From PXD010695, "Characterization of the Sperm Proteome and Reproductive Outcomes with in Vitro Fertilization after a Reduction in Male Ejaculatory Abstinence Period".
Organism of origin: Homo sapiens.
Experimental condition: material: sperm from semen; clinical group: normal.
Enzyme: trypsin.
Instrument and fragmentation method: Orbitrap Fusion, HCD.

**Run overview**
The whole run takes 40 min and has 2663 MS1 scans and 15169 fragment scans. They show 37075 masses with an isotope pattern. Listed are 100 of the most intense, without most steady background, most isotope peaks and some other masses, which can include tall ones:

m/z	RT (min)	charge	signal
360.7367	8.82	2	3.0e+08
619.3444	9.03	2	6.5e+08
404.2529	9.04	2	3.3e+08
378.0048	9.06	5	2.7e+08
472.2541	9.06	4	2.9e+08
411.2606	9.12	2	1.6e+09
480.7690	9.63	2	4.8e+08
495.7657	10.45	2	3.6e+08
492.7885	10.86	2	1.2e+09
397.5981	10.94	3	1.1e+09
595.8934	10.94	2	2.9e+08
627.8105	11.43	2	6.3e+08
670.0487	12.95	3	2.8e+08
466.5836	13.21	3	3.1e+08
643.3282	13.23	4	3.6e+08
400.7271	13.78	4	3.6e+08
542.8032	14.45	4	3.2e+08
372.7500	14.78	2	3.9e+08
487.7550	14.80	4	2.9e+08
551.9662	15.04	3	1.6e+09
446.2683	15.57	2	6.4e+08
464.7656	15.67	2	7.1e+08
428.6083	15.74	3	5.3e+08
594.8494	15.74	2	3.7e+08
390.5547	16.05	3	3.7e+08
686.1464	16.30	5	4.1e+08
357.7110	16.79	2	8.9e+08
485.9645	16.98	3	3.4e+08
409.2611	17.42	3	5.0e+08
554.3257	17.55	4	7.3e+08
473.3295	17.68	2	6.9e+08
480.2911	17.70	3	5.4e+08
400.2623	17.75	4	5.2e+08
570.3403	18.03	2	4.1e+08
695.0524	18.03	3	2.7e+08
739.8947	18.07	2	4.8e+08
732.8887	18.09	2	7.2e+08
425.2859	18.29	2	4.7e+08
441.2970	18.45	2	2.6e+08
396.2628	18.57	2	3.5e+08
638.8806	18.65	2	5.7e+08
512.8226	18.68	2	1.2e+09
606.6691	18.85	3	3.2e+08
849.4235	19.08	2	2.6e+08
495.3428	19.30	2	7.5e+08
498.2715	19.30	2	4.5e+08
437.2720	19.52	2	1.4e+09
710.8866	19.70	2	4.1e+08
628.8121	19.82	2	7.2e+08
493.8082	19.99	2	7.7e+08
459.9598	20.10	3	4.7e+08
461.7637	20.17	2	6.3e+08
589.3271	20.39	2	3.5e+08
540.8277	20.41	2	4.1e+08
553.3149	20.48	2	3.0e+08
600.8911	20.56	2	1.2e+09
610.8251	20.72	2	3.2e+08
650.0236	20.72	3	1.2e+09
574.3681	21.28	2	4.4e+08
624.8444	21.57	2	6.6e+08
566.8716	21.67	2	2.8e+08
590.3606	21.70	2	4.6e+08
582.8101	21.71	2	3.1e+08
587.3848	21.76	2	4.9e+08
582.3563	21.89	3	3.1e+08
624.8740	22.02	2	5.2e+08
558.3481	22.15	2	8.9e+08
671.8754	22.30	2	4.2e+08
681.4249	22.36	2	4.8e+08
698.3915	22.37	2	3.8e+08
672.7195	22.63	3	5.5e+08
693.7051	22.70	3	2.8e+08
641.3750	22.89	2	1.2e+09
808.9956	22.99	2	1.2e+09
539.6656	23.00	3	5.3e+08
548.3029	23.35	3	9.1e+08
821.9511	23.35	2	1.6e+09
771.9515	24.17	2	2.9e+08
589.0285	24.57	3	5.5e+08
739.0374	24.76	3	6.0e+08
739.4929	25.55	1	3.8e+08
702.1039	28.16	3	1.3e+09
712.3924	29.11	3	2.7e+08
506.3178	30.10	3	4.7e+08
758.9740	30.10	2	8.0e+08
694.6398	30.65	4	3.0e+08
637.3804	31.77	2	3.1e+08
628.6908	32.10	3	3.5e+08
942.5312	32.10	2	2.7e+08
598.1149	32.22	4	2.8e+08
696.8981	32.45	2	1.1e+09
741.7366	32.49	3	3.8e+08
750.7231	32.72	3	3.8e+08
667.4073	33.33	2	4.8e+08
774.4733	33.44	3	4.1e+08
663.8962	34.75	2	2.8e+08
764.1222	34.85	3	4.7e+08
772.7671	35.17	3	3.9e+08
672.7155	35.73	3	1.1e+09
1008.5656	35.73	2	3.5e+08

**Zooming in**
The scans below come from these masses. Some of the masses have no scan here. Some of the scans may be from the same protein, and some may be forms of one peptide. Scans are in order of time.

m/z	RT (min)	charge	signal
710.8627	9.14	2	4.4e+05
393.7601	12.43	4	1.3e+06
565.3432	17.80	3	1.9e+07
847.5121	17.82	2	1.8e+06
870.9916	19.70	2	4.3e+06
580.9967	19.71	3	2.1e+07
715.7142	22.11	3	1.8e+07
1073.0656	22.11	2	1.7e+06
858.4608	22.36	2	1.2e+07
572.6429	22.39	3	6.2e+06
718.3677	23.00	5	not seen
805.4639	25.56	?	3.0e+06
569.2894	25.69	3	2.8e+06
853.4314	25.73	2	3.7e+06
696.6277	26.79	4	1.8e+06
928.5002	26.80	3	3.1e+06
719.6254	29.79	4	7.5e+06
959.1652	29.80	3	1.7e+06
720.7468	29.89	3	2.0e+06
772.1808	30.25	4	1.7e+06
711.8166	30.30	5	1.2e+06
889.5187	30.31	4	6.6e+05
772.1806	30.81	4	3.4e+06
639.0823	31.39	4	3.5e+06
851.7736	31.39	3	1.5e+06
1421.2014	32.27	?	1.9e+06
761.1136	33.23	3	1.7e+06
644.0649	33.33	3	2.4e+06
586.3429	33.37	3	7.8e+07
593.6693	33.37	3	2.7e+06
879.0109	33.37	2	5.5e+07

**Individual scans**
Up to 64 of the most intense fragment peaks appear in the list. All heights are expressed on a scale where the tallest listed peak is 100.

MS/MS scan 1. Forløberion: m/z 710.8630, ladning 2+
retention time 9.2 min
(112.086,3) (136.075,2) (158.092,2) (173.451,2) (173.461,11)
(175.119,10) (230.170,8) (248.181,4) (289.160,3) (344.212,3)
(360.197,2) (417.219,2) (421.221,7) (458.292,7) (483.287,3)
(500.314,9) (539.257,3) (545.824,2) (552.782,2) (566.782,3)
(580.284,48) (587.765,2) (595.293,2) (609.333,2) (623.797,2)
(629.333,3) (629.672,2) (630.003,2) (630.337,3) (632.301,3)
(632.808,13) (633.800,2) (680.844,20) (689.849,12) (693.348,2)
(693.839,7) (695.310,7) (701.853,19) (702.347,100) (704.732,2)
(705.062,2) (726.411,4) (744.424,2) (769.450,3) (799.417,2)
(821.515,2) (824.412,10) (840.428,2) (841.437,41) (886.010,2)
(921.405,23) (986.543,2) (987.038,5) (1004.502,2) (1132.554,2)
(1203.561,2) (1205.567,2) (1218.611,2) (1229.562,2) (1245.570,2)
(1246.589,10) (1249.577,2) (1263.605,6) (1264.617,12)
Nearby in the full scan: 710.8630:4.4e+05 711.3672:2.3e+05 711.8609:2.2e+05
Fragment matches: 175.119 [y1], 289.160 [y3], 417.219 [y4], 580.284 [y5], 695.310 [y6], 921.405 [y8], 539.257 [y9^2+], 344.212 [b1], 500.314 [b2], 726.411 [b4], 841.437 [b5], 421.221 [b5^2+], 1004.502 [b6], 1132.554 [b7], 566.782 [b7^2+], 595.293 [b8^2+], 1246.589 [b9], 623.797 [b9^2+], 158.092 [y1-NH3], 483.287 [b2-NH3], 824.412 [b5-NH3], 1229.562 [b9-NH3], 1218.611 [a9], 701.853 [parent-H2O^2+], 702.347 [parent-NH3^2+], 112.086 [R-NH3 immonium], 136.075 [Y immonium], 230.170 [tag ion]
ID: [TMT6plex]-NRPEDYQGGR
Match probability: 99%
Source protein: Protein disulfide-isomerase A6 (PDIA6, Q15084)

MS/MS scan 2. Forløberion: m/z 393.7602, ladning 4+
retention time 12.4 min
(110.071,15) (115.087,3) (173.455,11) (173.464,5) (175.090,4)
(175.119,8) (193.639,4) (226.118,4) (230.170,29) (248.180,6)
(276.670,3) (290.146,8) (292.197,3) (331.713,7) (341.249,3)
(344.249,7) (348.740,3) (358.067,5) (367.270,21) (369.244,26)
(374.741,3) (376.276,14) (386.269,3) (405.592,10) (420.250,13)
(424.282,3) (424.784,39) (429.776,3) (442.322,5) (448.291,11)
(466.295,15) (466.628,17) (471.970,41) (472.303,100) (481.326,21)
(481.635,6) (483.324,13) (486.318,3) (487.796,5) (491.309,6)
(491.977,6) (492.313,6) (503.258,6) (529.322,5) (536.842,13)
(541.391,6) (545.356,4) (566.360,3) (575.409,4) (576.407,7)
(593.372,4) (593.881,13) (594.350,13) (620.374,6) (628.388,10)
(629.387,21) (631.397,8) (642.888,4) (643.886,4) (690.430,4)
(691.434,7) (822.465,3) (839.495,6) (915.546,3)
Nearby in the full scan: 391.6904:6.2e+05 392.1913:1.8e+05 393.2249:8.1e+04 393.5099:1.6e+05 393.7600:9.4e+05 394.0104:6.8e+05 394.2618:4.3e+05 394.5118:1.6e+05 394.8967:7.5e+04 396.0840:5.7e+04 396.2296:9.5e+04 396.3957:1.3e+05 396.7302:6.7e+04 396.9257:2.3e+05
Fragment matches: 376.276 [y1], 367.270 [y2^2+], 424.784 [y3^2+], 481.326 [y4^2+], 545.356 [y5^2+], 593.881 [y6^2+], 386.269 [b1], 193.639 [b1^2+], 483.324 [b2], 839.495 [b5], 420.250 [b5^2+], 536.842 [y5-NH3^2+], 466.295 [b2-NH3], 593.372 [b3-H2O], 594.350 [b3-NH3], 822.465 [b5-NH3], 230.170 [tag ion]
ID: [TMT6plex]-RPQIDK[TMT6plex]K[TMT6plex]
Match probability: 99%
Source protein: Thioredoxin-related transmembrane protein 2 (TMX2, Q9Y320)

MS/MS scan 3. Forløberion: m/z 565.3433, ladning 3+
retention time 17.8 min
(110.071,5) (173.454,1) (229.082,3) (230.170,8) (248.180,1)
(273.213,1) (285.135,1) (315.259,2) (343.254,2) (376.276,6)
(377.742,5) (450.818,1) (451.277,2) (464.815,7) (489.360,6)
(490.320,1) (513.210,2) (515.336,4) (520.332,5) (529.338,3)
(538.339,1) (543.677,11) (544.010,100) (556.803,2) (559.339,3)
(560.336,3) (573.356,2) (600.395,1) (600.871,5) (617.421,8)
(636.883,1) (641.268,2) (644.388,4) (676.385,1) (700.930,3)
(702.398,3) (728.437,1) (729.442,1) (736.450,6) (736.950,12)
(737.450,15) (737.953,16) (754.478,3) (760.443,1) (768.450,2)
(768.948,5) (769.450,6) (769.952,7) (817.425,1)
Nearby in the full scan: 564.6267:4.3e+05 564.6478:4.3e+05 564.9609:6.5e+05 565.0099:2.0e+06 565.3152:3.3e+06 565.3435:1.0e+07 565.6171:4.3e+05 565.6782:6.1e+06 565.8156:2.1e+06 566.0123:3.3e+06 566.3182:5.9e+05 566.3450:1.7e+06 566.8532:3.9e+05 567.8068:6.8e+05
Fragment matches: 376.276 [y1], 490.320 [y2], 676.385 [y7^2+], 343.254 [b1], 464.815 [b4^2+], 529.338 [b5^2+], 573.356 [y3-CH4SO], 702.398 [y4-CH4SO], 817.425 [y5-CH4SO], 644.388 [y7-CH4SO^2+], 520.332 [b5-H2O^2+], 315.259 [a1], 544.010 [parent-CH4SO^3+], 559.339 [parent-H2O^3+], 230.170 [tag ion]
ID: [TMT6plex]-ILK[TMT6plex]DEM[Oxidation]NK[TMT6plex]
Match probability: 90%
Source protein: Outer dense fiber protein 2 (ODF2, Q5BJF6)

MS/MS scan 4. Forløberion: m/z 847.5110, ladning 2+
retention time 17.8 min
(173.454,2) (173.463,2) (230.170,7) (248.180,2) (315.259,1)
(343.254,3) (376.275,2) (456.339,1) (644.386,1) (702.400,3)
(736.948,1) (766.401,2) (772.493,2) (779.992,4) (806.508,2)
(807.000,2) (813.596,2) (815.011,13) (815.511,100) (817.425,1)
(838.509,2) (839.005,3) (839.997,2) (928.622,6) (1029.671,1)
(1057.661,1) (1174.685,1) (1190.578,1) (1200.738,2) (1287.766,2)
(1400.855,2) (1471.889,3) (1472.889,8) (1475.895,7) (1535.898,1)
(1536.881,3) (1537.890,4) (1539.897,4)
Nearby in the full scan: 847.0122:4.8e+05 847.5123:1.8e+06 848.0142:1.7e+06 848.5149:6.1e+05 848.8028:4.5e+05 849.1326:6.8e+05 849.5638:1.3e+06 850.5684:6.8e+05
Fragment matches: 376.275 [y1], 766.401 [y4], 343.254 [b1], 456.339 [b2], 813.596 [b3], 928.622 [b4], 1057.661 [b5], 702.400 [y4-CH4SO], 817.425 [y5-CH4SO], 1174.685 [y6-CH4SO], 1287.766 [y7-CH4SO], 315.259 [a1], 1029.671 [a5], 815.511 [parent-CH4SO^2+], 838.509 [parent-H2O^2+], 230.170 [tag ion], 839.005 [parent-H2O^2+ isotope]
ID: [TMT6plex]-ILK[TMT6plex]DEM[Oxidation]NK[TMT6plex]
Match probability: 90%
Source protein: Outer dense fiber protein 2 (ODF2, Q5BJF6)

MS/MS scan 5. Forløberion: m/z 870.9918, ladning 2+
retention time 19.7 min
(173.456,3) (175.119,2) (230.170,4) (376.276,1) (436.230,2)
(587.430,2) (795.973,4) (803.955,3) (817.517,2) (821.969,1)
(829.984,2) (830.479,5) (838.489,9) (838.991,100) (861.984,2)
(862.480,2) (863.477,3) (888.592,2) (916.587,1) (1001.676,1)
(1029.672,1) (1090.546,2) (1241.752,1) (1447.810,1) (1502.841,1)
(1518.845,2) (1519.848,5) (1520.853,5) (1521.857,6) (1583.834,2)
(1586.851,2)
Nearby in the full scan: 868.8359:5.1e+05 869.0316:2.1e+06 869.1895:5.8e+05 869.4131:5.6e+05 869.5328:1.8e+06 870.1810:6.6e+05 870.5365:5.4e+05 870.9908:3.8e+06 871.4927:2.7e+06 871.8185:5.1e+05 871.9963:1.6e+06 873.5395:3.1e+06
Fragment matches: 175.119 [y1], 436.230 [y3], 587.430 [b1], 817.517 [b3], 916.587 [b4], 1029.672 [b5], 1090.546 [y9-CH4SO], 1241.752 [b7-CH4SO], 888.592 [a4], 1001.676 [a5], 838.991 [parent-CH4SO^2+], 861.984 [parent-H2O^2+], 862.480 [parent-NH3^2+], 230.170 [tag ion]
ID: [TMT6plex]-K[TMT6plex]TEVLM[Oxidation]ENFR
Match probability: 90%
Source protein: RuvB-like 1 (RUVBL1, Q9Y265)

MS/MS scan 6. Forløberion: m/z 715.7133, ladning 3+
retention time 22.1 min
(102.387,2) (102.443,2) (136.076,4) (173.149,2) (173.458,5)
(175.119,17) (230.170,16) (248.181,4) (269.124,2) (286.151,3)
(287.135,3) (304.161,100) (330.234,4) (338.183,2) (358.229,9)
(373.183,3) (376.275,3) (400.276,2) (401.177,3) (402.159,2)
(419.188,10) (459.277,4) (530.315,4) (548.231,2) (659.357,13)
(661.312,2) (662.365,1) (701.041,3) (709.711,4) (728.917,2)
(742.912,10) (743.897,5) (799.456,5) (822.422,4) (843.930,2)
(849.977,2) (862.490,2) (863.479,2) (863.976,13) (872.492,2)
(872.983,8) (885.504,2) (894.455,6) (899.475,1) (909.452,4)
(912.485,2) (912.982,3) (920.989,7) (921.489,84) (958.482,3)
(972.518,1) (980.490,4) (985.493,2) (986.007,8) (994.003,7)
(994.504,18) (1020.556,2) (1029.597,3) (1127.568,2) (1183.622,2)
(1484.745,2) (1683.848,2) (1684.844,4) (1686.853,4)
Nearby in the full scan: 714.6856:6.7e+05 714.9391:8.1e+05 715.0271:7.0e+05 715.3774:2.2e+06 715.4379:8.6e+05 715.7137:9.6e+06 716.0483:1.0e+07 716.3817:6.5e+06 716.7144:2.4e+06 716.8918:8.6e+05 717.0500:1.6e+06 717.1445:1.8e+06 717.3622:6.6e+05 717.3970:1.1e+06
Fragment matches: 175.119 [y1], 304.161 [y2], 419.188 [y3], 548.231 [y4], 661.312 [y5], 662.365 [y9^2+], 743.897 [y10^2+], 1686.853 [y12], 843.930 [y12^2+], 894.455 [y13^2+], 358.229 [b1], 459.277 [b2], 530.315 [b3], 659.357 [b4], 822.422 [b5], 909.452 [b6], 980.490 [b7], 1127.568 [b8], 742.912 [b9^2+], 799.456 [b10^2+], 863.976 [b11^2+], 921.489 [b12^2+], 986.007 [b13^2+], 286.151 [y2-H2O], 287.135 [y2-NH3], 401.177 [y3-H2O], 402.159 [y3-NH3], 912.485 [b12-H2O^2+], 912.982 [b12-NH3^2+], 330.234 [a1], 709.711 [parent-H2O^3+], 136.076 [Y immonium], 230.170 [tag ion]
ID: [TMT6plex]-QTAEYSAFK[TMT6plex]LEN[Deamidated]ER
Match probability: 99%
Source protein: Outer dense fiber protein 2 (ODF2, Q5BJF6)

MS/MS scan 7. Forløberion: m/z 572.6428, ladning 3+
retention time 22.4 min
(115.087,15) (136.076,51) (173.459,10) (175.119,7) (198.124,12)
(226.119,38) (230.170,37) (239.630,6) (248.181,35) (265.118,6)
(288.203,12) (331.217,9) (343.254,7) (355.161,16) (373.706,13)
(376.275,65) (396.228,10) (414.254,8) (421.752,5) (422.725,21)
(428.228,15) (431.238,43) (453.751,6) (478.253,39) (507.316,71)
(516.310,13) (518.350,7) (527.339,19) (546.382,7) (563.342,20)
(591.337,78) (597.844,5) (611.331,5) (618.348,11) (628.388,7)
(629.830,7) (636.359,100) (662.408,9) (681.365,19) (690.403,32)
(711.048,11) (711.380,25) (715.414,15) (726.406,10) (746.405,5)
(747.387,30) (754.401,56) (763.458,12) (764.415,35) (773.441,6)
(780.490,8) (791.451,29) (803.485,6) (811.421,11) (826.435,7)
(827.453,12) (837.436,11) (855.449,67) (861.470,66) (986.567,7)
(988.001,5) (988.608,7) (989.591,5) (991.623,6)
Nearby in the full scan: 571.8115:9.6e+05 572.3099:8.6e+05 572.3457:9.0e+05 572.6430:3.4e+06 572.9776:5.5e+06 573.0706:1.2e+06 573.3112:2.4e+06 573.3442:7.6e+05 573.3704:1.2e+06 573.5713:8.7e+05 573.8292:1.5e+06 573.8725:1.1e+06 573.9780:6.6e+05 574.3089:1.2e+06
Fragment matches: 376.275 [y1], 507.316 [y2], 636.359 [y3], 764.415 [y4], 861.470 [y5], 431.238 [y5^2+], 331.217 [b1], 478.253 [b2], 591.337 [b3], 754.401 [b4], 855.449 [b5], 618.348 [y3-H2O], 746.405 [y4-H2O], 747.387 [y4-NH3], 373.706 [y4-H2O^2+], 422.725 [y5-NH3^2+], 414.254 [b2-CH4SO], 527.339 [b3-CH4SO], 690.403 [b4-CH4SO], 791.451 [b5-CH4SO], 837.436 [b5-H2O], 563.342 [a3], 726.406 [a4], 827.453 [a5], 198.124 [internal PQ-CO], 226.119 [internal PQ], 265.118 [internal YT], 355.161 [internal PQE], 136.076 [Y immonium], 230.170 [tag ion]
ID: [TMT6plex]-TM[Oxidation]LYTPQEMK[TMT6plex]
Match probability: 99%
Source protein: RuvB-like 1 (RUVBL1, Q9Y265)

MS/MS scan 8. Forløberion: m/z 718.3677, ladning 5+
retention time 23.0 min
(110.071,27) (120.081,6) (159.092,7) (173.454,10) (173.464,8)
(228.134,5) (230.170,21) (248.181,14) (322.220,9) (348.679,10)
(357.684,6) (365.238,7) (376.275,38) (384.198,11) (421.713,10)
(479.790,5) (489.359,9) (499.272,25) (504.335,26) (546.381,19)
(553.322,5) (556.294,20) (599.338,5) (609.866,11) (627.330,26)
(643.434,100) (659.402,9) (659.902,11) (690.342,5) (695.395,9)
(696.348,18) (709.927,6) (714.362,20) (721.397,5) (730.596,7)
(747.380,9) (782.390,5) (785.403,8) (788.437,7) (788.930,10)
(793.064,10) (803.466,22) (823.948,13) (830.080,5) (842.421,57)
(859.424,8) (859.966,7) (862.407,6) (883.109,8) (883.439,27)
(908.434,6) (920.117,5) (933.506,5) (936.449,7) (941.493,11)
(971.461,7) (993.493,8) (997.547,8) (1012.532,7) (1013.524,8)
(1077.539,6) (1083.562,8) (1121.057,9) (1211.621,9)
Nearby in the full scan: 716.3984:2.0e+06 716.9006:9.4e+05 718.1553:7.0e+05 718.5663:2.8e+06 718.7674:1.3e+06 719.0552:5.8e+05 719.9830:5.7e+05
Fragment matches: no assignments
ID: no reliable match

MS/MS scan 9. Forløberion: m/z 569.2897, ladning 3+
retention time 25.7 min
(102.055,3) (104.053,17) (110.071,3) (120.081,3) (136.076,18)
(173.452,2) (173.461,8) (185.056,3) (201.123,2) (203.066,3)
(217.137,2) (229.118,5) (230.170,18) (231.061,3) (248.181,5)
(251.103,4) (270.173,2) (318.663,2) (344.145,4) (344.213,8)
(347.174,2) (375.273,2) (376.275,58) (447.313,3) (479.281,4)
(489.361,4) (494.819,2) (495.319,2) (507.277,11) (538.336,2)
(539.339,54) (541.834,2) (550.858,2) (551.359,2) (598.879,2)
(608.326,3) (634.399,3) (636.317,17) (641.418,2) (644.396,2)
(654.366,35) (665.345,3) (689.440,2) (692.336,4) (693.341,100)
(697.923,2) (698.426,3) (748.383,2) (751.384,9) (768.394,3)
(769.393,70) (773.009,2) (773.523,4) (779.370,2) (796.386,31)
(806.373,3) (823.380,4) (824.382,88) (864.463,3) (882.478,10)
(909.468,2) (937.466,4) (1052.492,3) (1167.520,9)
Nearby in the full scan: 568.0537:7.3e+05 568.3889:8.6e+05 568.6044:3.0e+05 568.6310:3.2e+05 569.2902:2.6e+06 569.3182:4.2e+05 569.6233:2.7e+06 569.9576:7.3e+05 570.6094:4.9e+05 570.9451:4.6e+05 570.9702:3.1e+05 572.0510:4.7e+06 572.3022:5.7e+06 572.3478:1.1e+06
Fragment matches: 376.275 [y1], 539.339 [y2], 270.173 [y2^2+], 654.366 [y3], 769.393 [y4], 882.478 [y5], 344.213 [b1], 507.277 [b2], 636.317 [b3], 693.341 [b4], 824.382 [b5], 937.466 [b6], 1052.492 [b7], 1167.520 [b8], 751.384 [y4-H2O], 864.463 [y5-H2O], 806.373 [b5-H2O], 479.281 [a2], 608.326 [a3], 665.345 [a4], 796.386 [a5], 909.468 [a6], 201.123 [internal ID-CO], 203.066 [internal DN[Deamidated]-CO], 229.118 [internal ID], 231.061 [internal DN[Deamidated]], 344.145 [internal IDN[Deamidated]], 102.055 [E immonium], 104.053 [M immonium], 136.076 [Y immonium], 230.170 [tag ion]
ID: [TMT6plex]-NYEGMIDN[Deamidated]YK[TMT6plex]
Match probability: 99%
Source protein: Outer dense fiber protein 2 (ODF2, Q5BJF6)

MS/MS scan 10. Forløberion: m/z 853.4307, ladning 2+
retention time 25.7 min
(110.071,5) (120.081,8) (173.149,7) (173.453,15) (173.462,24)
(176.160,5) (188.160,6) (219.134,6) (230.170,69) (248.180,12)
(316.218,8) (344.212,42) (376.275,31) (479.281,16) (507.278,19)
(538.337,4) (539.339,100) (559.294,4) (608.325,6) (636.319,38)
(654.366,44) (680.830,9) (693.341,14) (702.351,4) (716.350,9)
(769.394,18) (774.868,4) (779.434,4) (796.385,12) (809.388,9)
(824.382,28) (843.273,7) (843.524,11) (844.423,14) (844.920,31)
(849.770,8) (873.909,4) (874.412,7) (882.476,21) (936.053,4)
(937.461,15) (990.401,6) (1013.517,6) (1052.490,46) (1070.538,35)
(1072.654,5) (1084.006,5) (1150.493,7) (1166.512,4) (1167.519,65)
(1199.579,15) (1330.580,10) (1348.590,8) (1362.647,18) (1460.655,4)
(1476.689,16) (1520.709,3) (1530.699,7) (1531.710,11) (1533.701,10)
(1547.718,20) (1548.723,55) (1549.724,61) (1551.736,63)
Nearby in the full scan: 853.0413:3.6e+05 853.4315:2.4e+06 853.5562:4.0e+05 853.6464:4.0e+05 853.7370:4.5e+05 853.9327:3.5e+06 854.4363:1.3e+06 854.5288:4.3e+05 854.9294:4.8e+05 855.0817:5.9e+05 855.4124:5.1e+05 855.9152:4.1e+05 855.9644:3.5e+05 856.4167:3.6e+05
The same neutral mass as scan 9, in a different charge state and at about the same time. Shared peaks include scan 9's b6, b7, b8, y1, y2, y3, y4 and y5.
Fragment matches: 376.275 [y1], 539.339 [y2], 654.366 [y3], 769.394 [y4], 882.476 [y5], 1013.517 [y6], 1070.538 [y7], 1199.579 [y8], 1362.647 [y9], 344.212 [b1], 507.278 [b2], 636.319 [b3], 693.341 [b4], 824.382 [b5], 937.461 [b6], 1052.490 [b7], 1167.519 [b8], 1330.580 [b9], 1150.493 [b8-NH3], 316.218 [a1], 479.281 [a2], 608.325 [a3], 796.385 [a5], 844.423 [parent-H2O^2+], 844.920 [parent-NH3^2+], 230.170 [tag ion]
ID: [TMT6plex]-NYEGMIDN[Deamidated]YK[TMT6plex]
Match probability: 99%
Source protein: Outer dense fiber protein 2 (ODF2, Q5BJF6)

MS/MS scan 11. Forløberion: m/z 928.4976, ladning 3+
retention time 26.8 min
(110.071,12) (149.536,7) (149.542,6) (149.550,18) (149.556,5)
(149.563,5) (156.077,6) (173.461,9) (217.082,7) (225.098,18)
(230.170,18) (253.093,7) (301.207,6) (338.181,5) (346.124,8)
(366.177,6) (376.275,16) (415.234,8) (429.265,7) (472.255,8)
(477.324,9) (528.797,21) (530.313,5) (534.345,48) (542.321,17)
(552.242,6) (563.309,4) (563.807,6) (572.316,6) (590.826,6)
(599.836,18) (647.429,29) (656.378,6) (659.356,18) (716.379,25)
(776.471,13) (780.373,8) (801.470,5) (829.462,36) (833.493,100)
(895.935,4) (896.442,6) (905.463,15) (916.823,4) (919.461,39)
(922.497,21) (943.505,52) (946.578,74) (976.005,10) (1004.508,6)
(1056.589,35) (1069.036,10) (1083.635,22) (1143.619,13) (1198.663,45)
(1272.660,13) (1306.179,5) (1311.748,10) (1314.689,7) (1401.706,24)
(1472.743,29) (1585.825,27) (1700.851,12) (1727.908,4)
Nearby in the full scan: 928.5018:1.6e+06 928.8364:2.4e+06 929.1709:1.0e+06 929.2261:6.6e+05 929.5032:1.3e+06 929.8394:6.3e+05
Fragment matches: 376.275 [y1], 477.324 [y2], 534.345 [y3], 647.429 [y4], 776.471 [y5], 833.493 [y6], 946.578 [y7], 1083.635 [y8], 542.321 [y8^2+], 1198.663 [y9], 599.836 [y9^2+], 1311.748 [y10], 656.378 [y10^2+], 1727.908 [y14], 301.207 [b1], 429.265 [b2], 530.313 [b3], 659.356 [b4], 716.379 [b5], 829.462 [b6], 943.505 [b7], 1056.589 [b8], 1143.619 [b9], 1272.660 [b10], 1401.706 [b11], 1472.743 [b12], 1585.825 [b13], 1700.851 [b14], 919.461 [b15^2+], 976.005 [b16^2+], 1004.508 [b17^2+], 1069.036 [b18^2+], 590.826 [y9-H2O^2+], 801.470 [a6], 922.497 [parent-H2O^3+], 217.082 [internal SE], 225.098 [internal N[Deamidated]H-CO], 253.093 [internal N[Deamidated]H], 346.124 [internal SEE], 366.177 [internal LN[Deamidated]H], 110.071 [H immonium], 230.170 [tag ion]
ID: [TMT6plex]-AQTEGINISEEALN[Deamidated]HLGEIGTK[TMT6plex]
Match probability: 99%
Source protein: RuvB-like 1 (RUVBL1, Q9Y265)

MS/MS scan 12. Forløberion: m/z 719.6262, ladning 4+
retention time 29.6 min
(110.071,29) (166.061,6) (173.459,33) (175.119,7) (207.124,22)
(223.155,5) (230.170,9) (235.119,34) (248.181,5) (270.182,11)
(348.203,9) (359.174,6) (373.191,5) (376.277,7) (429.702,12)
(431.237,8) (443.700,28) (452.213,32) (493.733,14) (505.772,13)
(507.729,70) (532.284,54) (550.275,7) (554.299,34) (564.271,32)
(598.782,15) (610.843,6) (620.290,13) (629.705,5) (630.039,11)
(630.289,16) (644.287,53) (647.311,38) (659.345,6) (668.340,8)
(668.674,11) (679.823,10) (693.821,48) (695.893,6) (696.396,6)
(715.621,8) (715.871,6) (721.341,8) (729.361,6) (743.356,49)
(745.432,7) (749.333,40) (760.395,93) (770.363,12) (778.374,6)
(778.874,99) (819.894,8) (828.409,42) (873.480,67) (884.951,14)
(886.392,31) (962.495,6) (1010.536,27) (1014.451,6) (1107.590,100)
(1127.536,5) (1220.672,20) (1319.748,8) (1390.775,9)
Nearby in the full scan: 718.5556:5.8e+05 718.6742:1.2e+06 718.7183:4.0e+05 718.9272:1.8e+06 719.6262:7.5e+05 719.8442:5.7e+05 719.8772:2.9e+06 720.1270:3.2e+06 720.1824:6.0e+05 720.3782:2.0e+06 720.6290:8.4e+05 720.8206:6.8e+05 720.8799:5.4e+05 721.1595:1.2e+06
Fragment matches: 175.119 [y1], 431.237 [y5], 532.284 [y6], 647.311 [y7], 760.395 [y8], 873.480 [y9], 1010.536 [y10], 505.772 [y10^2+], 1107.590 [y11], 554.299 [y11^2+], 1220.672 [y12], 610.843 [y12^2+], 1319.748 [y13], 1390.775 [y14], 695.893 [y14^2+], 745.432 [y15^2+], 620.290 [b3], 749.333 [b4], 886.392 [b5], 443.700 [b5^2+], 1014.451 [b6], 507.729 [b6^2+], 1127.536 [b7], 564.271 [b7^2+], 644.287 [b8^2+], 693.821 [b9^2+], 743.356 [b10^2+], 778.874 [b11^2+], 828.409 [b12^2+], 884.951 [b13^2+], 668.340 [b15^3+], 630.289 [y7-NH3], 770.363 [b11-NH3^2+], 819.894 [b12-NH3^2+], 721.341 [a4], 207.124 [internal PH-CO], 235.119 [internal PH], 270.182 [internal VVA], 348.203 [internal LPH], 359.174 [internal C[Carbamidomethyl]VV], 373.191 [internal LC[Carbamidomethyl]V], 110.071 [H immonium], 230.170 [tag ion], 668.674 [b15^3+ isotope], 696.396 [y14^2+ isotope]
ID: [TMT6plex]-TC[Carbamidomethyl]EEHQLC[Carbamidomethyl]VVAVLPHILDTGAAGR
Match probability: 99%
Source protein: Protein disulfide-isomerase A6 (PDIA6, Q15084)

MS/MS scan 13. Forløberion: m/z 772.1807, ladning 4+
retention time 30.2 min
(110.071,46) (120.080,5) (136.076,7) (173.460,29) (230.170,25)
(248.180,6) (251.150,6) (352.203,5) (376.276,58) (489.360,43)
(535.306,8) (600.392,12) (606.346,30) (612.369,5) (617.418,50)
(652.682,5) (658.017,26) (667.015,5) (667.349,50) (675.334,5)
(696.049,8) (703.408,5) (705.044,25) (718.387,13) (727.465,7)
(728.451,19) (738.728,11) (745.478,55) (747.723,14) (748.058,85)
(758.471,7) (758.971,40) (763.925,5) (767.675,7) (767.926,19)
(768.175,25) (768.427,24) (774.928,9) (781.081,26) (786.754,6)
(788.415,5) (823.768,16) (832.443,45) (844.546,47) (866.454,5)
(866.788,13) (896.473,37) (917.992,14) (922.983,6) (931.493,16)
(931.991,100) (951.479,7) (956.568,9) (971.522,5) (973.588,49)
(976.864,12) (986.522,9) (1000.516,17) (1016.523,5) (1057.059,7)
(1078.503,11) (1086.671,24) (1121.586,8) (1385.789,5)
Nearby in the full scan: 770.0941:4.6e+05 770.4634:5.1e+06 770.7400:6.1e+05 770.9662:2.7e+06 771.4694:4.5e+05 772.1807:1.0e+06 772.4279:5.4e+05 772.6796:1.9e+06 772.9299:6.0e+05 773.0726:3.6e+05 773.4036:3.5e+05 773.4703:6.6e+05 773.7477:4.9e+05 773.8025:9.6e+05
Fragment matches: 376.276 [y1], 489.360 [y2], 617.418 [y3], 745.478 [y4], 844.546 [y5], 973.588 [y6], 1086.671 [y7], 612.369 [y8^2+], 535.306 [b3], 606.346 [b4], 1078.503 [b8], 718.387 [b9^2+], 774.928 [b10^2+], 832.443 [b11^2+], 896.473 [b12^2+], 931.991 [b13^2+], 1000.516 [b14^2+], 667.349 [b14^3+], 1057.059 [b15^2+], 705.044 [b15^3+], 1121.586 [b16^2+], 748.058 [b16^3+], 781.081 [b17^3+], 823.768 [b18^3+], 866.454 [b19^3+], 600.392 [y3-NH3], 727.465 [y4-H2O], 728.451 [y4-NH3], 956.568 [y6-NH3], 922.983 [b13-H2O^2+], 767.675 [parent-H2O^4+], 767.926 [parent-NH3^4+], 251.150 [internal HL], 110.071 [H immonium], 120.080 [F immonium], 230.170 [tag ion], 768.175 [parent-NH3^4+ isotope], 768.427 [parent-NH3^4+ 2nd isotope], 866.788 [b19^3+ isotope]
ID: [TMT6plex]-ASFAPMEDK[TMT6plex]LN[Deamidated]QAHLEVQQLK[TMT6plex]
Match probability: 98%
Source protein: Outer dense fiber protein 2 (ODF2, Q5BJF6)

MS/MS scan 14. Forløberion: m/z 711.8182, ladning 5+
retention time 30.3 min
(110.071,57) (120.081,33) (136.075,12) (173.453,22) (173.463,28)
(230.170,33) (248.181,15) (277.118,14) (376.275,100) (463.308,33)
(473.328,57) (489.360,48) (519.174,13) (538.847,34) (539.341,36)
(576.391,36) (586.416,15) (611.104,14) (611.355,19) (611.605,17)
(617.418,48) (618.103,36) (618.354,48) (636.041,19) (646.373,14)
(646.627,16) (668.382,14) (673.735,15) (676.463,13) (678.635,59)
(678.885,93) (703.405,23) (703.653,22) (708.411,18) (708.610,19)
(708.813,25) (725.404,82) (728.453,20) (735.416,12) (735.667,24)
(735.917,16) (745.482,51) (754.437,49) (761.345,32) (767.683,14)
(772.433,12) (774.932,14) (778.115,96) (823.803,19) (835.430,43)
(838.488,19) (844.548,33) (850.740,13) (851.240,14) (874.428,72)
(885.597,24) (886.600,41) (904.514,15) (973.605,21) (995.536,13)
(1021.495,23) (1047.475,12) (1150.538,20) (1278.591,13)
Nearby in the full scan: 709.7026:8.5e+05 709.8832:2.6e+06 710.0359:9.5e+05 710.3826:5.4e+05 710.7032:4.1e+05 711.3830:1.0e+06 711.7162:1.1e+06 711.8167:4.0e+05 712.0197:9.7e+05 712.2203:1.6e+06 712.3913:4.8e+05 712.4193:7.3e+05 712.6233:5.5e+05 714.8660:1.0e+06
Compared with scan 13, this peptide measures about 469.36 Da heavier. Recurring here: that scan's y1, y2, y3, y4 and y5. Moved by the same mass, divided by the ion's charge: scan 13's b14^3+ to 823.803 (b16^3+ here), b16^3+ to 904.514 (b18^3+ here).
Fragment matches: 376.275 [y1], 489.360 [y2], 617.418 [y3], 745.482 [y4], 844.548 [y5], 538.847 [b6^2+], 774.932 [b10^2+], 636.041 [b11^3+], 673.735 [b12^3+], 754.437 [b14^3+], 778.115 [b15^3+], 823.803 [b16^3+], 904.514 [b18^3+], 728.453 [y4-NH3], 703.405 [y10-NH3^2+], 708.411 [parent-NH3^5+], 110.071 [H immonium], 120.081 [F immonium], 230.170 [tag ion], 708.610 [parent-NH3^5+ isotope], 708.813 [parent-NH3^5+ 2nd isotope]
ID: [TMT6plex]-LK[TMT6plex]ASFAPMEDK[TMT6plex]LNQAHLEVQQLK[TMT6plex]
Match probability: 99%
Source protein: Outer dense fiber protein 2 (ODF2, Q5BJF6)

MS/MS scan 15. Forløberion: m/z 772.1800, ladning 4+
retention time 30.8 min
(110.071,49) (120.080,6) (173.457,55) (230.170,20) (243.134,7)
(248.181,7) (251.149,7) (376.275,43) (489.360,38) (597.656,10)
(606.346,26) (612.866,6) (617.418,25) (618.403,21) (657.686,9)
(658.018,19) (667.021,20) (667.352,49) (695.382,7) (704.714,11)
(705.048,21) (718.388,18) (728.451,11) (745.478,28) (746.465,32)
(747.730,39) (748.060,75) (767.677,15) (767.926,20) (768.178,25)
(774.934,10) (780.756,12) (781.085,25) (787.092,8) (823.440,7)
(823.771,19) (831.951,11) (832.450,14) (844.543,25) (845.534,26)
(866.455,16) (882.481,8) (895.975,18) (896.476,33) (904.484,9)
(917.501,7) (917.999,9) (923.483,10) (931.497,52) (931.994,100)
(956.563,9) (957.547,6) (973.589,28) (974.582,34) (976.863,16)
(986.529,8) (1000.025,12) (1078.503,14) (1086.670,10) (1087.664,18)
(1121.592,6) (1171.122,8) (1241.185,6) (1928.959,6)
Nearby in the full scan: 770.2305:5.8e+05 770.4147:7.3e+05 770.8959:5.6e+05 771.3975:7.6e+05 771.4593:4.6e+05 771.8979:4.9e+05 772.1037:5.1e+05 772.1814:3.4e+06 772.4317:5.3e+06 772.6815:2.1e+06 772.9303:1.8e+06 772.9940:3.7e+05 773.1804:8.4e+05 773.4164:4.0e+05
Fragment matches: 376.275 [y1], 489.360 [y2], 617.418 [y3], 746.465 [y4], 845.534 [y5], 974.582 [y6], 1087.664 [y7], 612.866 [y8^2+], 606.346 [b4], 1078.503 [b8], 718.388 [b9^2+], 774.934 [b10^2+], 831.951 [b11^2+], 895.975 [b12^2+], 931.497 [b13^2+], 1000.025 [b14^2+], 667.021 [b14^3+], 704.714 [b15^3+], 747.730 [b16^3+], 780.756 [b17^3+], 823.771 [b18^3+], 866.455 [b19^3+], 728.451 [y4-H2O], 956.563 [y6-H2O], 957.547 [y6-NH3], 823.440 [b11-NH3^2+], 767.677 [parent-H2O^4+], 767.926 [parent-NH3^4+], 243.134 [internal LE], 251.149 [internal HL], 110.071 [H immonium], 120.080 [F immonium], 230.170 [tag ion], 705.048 [b15^3+ isotope], 748.060 [b16^3+ isotope], 768.178 [parent-NH3^4+ isotope], 781.085 [b17^3+ isotope], 832.450 [b11^2+ isotope], 896.476 [b12^2+ isotope], 931.994 [b13^2+ isotope]
ID: [TMT6plex]-ASFAPMEDK[TMT6plex]LNQAHLEVQ[Deamidated]QLK[TMT6plex]
Match probability: 20%
Other contenders: [TMT6plex]-ASFAPMEDK[TMT6plex]LNQAHLEVQQ[Deamidated]LK[TMT6plex] [20%]; [TMT6plex]-ASFAPMEDK[TMT6plex]LN[Deamidated]QAHLEVQQLK[TMT6plex] [5%]
Source protein: Outer dense fiber protein 2 (ODF2, Q5BJF6), if the peptide is right

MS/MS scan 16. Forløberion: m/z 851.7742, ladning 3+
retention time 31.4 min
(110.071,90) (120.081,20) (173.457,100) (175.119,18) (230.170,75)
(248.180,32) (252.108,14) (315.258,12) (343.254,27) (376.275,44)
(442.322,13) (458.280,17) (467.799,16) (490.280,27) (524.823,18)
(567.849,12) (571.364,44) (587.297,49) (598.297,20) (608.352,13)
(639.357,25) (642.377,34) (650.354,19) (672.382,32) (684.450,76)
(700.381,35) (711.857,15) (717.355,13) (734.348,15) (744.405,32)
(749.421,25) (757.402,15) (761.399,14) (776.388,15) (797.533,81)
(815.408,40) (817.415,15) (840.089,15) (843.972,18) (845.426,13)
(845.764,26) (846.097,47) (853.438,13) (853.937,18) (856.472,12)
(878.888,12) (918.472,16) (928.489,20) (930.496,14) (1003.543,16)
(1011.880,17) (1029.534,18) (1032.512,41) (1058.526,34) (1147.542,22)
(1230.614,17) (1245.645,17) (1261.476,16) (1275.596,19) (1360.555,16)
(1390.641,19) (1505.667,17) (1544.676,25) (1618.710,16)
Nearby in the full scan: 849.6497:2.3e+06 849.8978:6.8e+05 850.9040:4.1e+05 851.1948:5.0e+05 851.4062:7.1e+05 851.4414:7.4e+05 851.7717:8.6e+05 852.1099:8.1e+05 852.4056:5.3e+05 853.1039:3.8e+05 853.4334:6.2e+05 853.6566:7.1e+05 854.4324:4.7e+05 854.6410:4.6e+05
Fragment matches: 376.275 [y1], 642.377 [y3], 757.402 [y4], 856.472 [y5], 1003.543 [y6], 1245.645 [y8], 717.355 [b3], 1058.526 [b6], 598.297 [b7^2+], 711.857 [b9^2+], 853.438 [y12-NH3^2+], 845.764 [parent-H2O^3+], 846.097 [parent-NH3^3+], 110.071 [H immonium], 120.081 [F immonium], 230.170 [tag ion], 853.937 [y12-NH3^2+ isotope]
ID: [TMT6plex]-WWDNLNHLNQFVDHEK[TMT6plex]
Match probability: 99%
Source protein: Isopentenyl-diphosphate Delta-isomerase 1 (IDI1, Q13907)
Likely also present: [TMT6plex]-EVLLLHNNDQDNALEDLMAR, charge 3, m/z 851.44; its peaks: 175.119 [y1], 458.280 [b2], 490.280 [y4], 571.364 [b3], 684.450 [b4], 734.348 [y6], 797.533 [b5], 918.472 [y8], 1032.512 [y9], 1147.542 [y10], 1275.596 [y11], 1618.710 [y14]

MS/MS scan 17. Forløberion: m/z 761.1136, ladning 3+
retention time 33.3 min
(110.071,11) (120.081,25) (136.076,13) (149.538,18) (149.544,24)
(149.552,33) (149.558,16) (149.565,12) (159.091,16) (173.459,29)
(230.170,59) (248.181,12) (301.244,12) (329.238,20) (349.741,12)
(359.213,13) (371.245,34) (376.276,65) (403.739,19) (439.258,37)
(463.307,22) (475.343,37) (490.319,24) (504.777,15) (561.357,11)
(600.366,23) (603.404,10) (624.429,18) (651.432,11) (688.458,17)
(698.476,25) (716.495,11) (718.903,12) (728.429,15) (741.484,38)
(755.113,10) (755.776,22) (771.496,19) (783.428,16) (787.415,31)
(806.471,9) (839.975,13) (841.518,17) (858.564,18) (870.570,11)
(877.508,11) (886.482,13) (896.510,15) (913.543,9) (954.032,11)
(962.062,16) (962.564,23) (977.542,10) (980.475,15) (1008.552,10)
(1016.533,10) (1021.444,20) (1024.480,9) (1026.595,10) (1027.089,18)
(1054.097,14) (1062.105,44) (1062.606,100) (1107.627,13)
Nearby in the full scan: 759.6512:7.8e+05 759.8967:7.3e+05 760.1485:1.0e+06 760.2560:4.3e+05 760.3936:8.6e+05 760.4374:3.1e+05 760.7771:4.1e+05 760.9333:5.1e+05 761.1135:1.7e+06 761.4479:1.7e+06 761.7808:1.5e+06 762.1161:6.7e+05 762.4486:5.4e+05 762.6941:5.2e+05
Fragment matches: 376.276 [y1], 490.319 [y2], 603.404 [y3], 716.495 [y4], 651.432 [y7^2+], 962.062 [y12^2+], 359.213 [b1], 980.475 [b6], 718.903 [b8^2+], 783.428 [b9^2+], 839.975 [b10^2+], 896.510 [b11^2+], 698.476 [y4-H2O], 755.113 [parent-H2O^3+], 136.076 [Y immonium], 230.170 [tag ion], 962.564 [y12^2+ isotope]
ID: [TMT6plex]-EYSLEEVK[TMT6plex]ELLNK[TMT6plex]
Match probability: 99%
Source protein: E3 ubiquitin-protein ligase RNF213 (RNF213, Q63HN8)

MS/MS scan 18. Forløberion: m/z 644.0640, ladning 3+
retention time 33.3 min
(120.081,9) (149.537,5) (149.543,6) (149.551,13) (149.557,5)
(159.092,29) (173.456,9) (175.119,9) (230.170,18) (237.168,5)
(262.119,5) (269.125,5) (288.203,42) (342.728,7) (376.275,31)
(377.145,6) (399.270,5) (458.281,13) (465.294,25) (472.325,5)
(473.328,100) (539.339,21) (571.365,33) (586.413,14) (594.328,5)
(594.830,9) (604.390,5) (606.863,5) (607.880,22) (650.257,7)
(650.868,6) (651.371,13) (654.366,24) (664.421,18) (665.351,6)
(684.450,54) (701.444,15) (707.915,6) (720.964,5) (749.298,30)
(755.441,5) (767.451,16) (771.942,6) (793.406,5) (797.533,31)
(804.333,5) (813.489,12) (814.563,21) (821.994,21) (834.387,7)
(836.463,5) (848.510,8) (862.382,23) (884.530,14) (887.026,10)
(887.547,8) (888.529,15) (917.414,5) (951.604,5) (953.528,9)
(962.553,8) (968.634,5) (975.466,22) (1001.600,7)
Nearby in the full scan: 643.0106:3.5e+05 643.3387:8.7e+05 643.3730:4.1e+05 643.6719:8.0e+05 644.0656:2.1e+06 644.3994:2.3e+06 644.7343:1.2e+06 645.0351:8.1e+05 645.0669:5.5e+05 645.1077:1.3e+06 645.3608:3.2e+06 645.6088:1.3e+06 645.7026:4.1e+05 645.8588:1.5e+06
Fragment matches: 175.119 [y1], 288.203 [y2], 1001.600 [y9], 814.563 [b3], 465.294 [b4^2+], 607.880 [b7^2+], 664.421 [b8^2+], 720.964 [b9^2+], 821.994 [b11^2+], 684.450 [b2-NH3], 342.728 [b2-NH3^2+], 797.533 [b3-NH3], 399.270 [b3-NH3^2+], 230.170 [tag ion]
ID: [TMT6plex]-K[TMT6plex]NIDLTAIISDLR
Match probability: 99%
Source protein: Outer dense fiber protein 2 (ODF2, Q5BJF6)

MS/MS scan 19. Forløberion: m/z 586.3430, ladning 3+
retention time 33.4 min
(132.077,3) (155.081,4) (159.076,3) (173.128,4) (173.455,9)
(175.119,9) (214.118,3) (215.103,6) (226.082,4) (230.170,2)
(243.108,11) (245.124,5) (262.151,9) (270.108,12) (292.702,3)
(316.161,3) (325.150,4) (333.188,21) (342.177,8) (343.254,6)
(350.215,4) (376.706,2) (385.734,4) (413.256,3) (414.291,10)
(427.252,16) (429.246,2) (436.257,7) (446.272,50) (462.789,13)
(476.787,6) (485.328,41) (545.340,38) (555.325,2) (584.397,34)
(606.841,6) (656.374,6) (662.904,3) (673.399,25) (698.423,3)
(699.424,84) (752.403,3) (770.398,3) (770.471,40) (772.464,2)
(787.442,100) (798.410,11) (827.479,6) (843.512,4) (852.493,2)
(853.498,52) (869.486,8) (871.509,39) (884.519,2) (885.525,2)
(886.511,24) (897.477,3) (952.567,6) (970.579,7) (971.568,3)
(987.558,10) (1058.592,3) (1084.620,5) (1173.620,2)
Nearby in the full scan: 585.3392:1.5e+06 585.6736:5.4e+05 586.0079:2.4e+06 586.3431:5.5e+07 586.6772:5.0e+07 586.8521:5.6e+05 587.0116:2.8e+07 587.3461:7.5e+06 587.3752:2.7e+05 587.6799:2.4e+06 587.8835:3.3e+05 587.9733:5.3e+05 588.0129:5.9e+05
Fragment matches: 175.119 [y1], 262.151 [y2], 333.188 [y3], 446.272 [y4], 545.340 [y5], 673.399 [y6], 787.442 [y7], 886.511 [y8], 987.558 [y9], 1058.592 [y10], 1173.620 [y11], 343.254 [b1], 414.291 [b2], 485.328 [b3], 584.397 [b4], 699.424 [b5], 871.509 [b7], 970.579 [b8], 1084.620 [b9], 245.124 [y2-NH3], 316.161 [y3-NH3], 429.246 [y4-NH3], 656.374 [y6-NH3], 869.486 [y8-NH3], 853.498 [b7-H2O], 952.567 [b8-H2O], 843.512 [a7], 159.076 [internal AS], 214.118 [internal VN], 215.103 [internal VD], 243.108 [internal NQ], 342.177 [internal VNQ], 230.170 [tag ion]
ID: [TMT6plex]-LAAVDATVNQVLASR
Match probability: 99%
Source protein: Protein disulfide-isomerase A6 (PDIA6, Q15084)

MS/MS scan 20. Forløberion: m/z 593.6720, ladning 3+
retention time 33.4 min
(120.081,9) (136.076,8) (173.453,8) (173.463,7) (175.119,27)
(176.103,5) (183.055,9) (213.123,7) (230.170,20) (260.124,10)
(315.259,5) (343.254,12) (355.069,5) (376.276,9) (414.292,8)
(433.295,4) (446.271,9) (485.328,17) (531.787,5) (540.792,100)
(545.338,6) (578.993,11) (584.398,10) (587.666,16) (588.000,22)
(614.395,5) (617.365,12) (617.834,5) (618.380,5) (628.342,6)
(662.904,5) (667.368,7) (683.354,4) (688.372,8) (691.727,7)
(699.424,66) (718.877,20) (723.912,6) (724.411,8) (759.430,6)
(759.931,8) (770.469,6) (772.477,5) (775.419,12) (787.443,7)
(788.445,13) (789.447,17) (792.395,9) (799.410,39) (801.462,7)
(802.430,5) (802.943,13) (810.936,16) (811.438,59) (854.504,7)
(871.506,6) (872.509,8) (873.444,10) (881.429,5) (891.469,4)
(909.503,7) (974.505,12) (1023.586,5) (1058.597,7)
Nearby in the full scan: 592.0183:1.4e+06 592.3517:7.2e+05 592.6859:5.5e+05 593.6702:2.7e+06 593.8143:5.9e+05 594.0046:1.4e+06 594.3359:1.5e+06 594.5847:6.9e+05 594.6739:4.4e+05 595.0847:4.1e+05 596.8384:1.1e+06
Fragment matches: no assignments
ID: unassigned

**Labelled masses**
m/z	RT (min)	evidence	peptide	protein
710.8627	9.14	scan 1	[TMT6plex]-NRPEDYQGGR	PDIA6
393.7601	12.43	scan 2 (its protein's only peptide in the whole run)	[TMT6plex]-RPQIDK[TMT6plex]K[TMT6plex]	TMX2 (rests on one peptide)
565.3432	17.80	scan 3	[TMT6plex]-ILK[TMT6plex]DEM[Oxidation]NK[TMT6plex]	ODF2
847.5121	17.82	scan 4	[TMT6plex]-ILK[TMT6plex]DEM[Oxidation]NK[TMT6plex]	ODF2
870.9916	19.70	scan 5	[TMT6plex]-K[TMT6plex]TEVLM[Oxidation]ENFR	RUVBL1
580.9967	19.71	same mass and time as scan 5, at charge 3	[TMT6plex]-K[TMT6plex]TEVLM[Oxidation]ENFR	RUVBL1
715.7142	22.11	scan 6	[TMT6plex]-QTAEYSAFK[TMT6plex]LEN[Deamidated]ER	ODF2
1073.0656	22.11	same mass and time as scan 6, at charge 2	[TMT6plex]-QTAEYSAFK[TMT6plex]LEN[Deamidated]ER	ODF2
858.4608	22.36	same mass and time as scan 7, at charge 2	[TMT6plex]-TM[Oxidation]LYTPQEMK[TMT6plex]	RUVBL1
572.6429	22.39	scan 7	[TMT6plex]-TM[Oxidation]LYTPQEMK[TMT6plex]	RUVBL1
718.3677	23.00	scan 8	unknown	-
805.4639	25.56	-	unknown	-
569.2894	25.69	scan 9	[TMT6plex]-NYEGMIDN[Deamidated]YK[TMT6plex]	ODF2
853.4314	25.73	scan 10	[TMT6plex]-NYEGMIDN[Deamidated]YK[TMT6plex]	ODF2
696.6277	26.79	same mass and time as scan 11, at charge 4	[TMT6plex]-AQTEGINISEEALN[Deamidated]HLGEIGTK[TMT6plex]	RUVBL1
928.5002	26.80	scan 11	[TMT6plex]-AQTEGINISEEALN[Deamidated]HLGEIGTK[TMT6plex]	RUVBL1
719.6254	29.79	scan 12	[TMT6plex]-TC[Carbamidomethyl]EEHQLC[Carbamidomethyl]VVAVLPHILDTGAAGR	PDIA6
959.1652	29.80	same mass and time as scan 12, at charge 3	[TMT6plex]-TC[Carbamidomethyl]EEHQLC[Carbamidomethyl]VVAVLPHILDTGAAGR	PDIA6
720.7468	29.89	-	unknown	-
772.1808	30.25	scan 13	[TMT6plex]-ASFAPMEDK[TMT6plex]LN[Deamidated]QAHLEVQQLK[TMT6plex]	ODF2
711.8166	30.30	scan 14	[TMT6plex]-LK[TMT6plex]ASFAPMEDK[TMT6plex]LNQAHLEVQQLK[TMT6plex]	ODF2
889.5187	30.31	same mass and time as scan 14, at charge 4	[TMT6plex]-LK[TMT6plex]ASFAPMEDK[TMT6plex]LNQAHLEVQQLK[TMT6plex]	ODF2
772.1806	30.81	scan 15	[TMT6plex]-ASFAPMEDK[TMT6plex]LNQAHLEVQ[Deamidated]QLK[TMT6plex] (only a guess)	ODF2, if the peptide is right
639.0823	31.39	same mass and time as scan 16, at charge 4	[TMT6plex]-WWDNLNHLNQFVDHEK[TMT6plex]	IDI1
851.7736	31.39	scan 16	[TMT6plex]-WWDNLNHLNQFVDHEK[TMT6plex]	IDI1
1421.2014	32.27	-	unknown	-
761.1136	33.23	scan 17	[TMT6plex]-EYSLEEVK[TMT6plex]ELLNK[TMT6plex]	RNF213
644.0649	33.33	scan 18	[TMT6plex]-K[TMT6plex]NIDLTAIISDLR	ODF2
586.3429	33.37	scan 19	[TMT6plex]-LAAVDATVNQVLASR	PDIA6
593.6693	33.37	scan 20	unknown	-
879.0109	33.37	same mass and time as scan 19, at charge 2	[TMT6plex]-LAAVDATVNQVLASR	PDIA6

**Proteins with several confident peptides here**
- Scans 1, 12 and 19: 3 peptides of Protein disulfide-isomerase A6 (PDIA6, Q15084). These scans cover residues 109-118, 217-231 and 290-313 of its 440 residues.
- Scans 3, 4, 6, 9, 10, 13, 14 and 18: 6 peptides of Outer dense fiber protein 2 (ODF2, Q5BJF6). These scans cover residues 497-533, 538-547, 573-580 and 623-635 of its 829 residues. Scan 15 may belong here too.
- Scans 5, 7 and 11: 3 peptides of RuvB-like 1 (RUVBL1, Q9Y265). These scans cover residues 108-117, 363-372 and 379-400 of its 456 residues.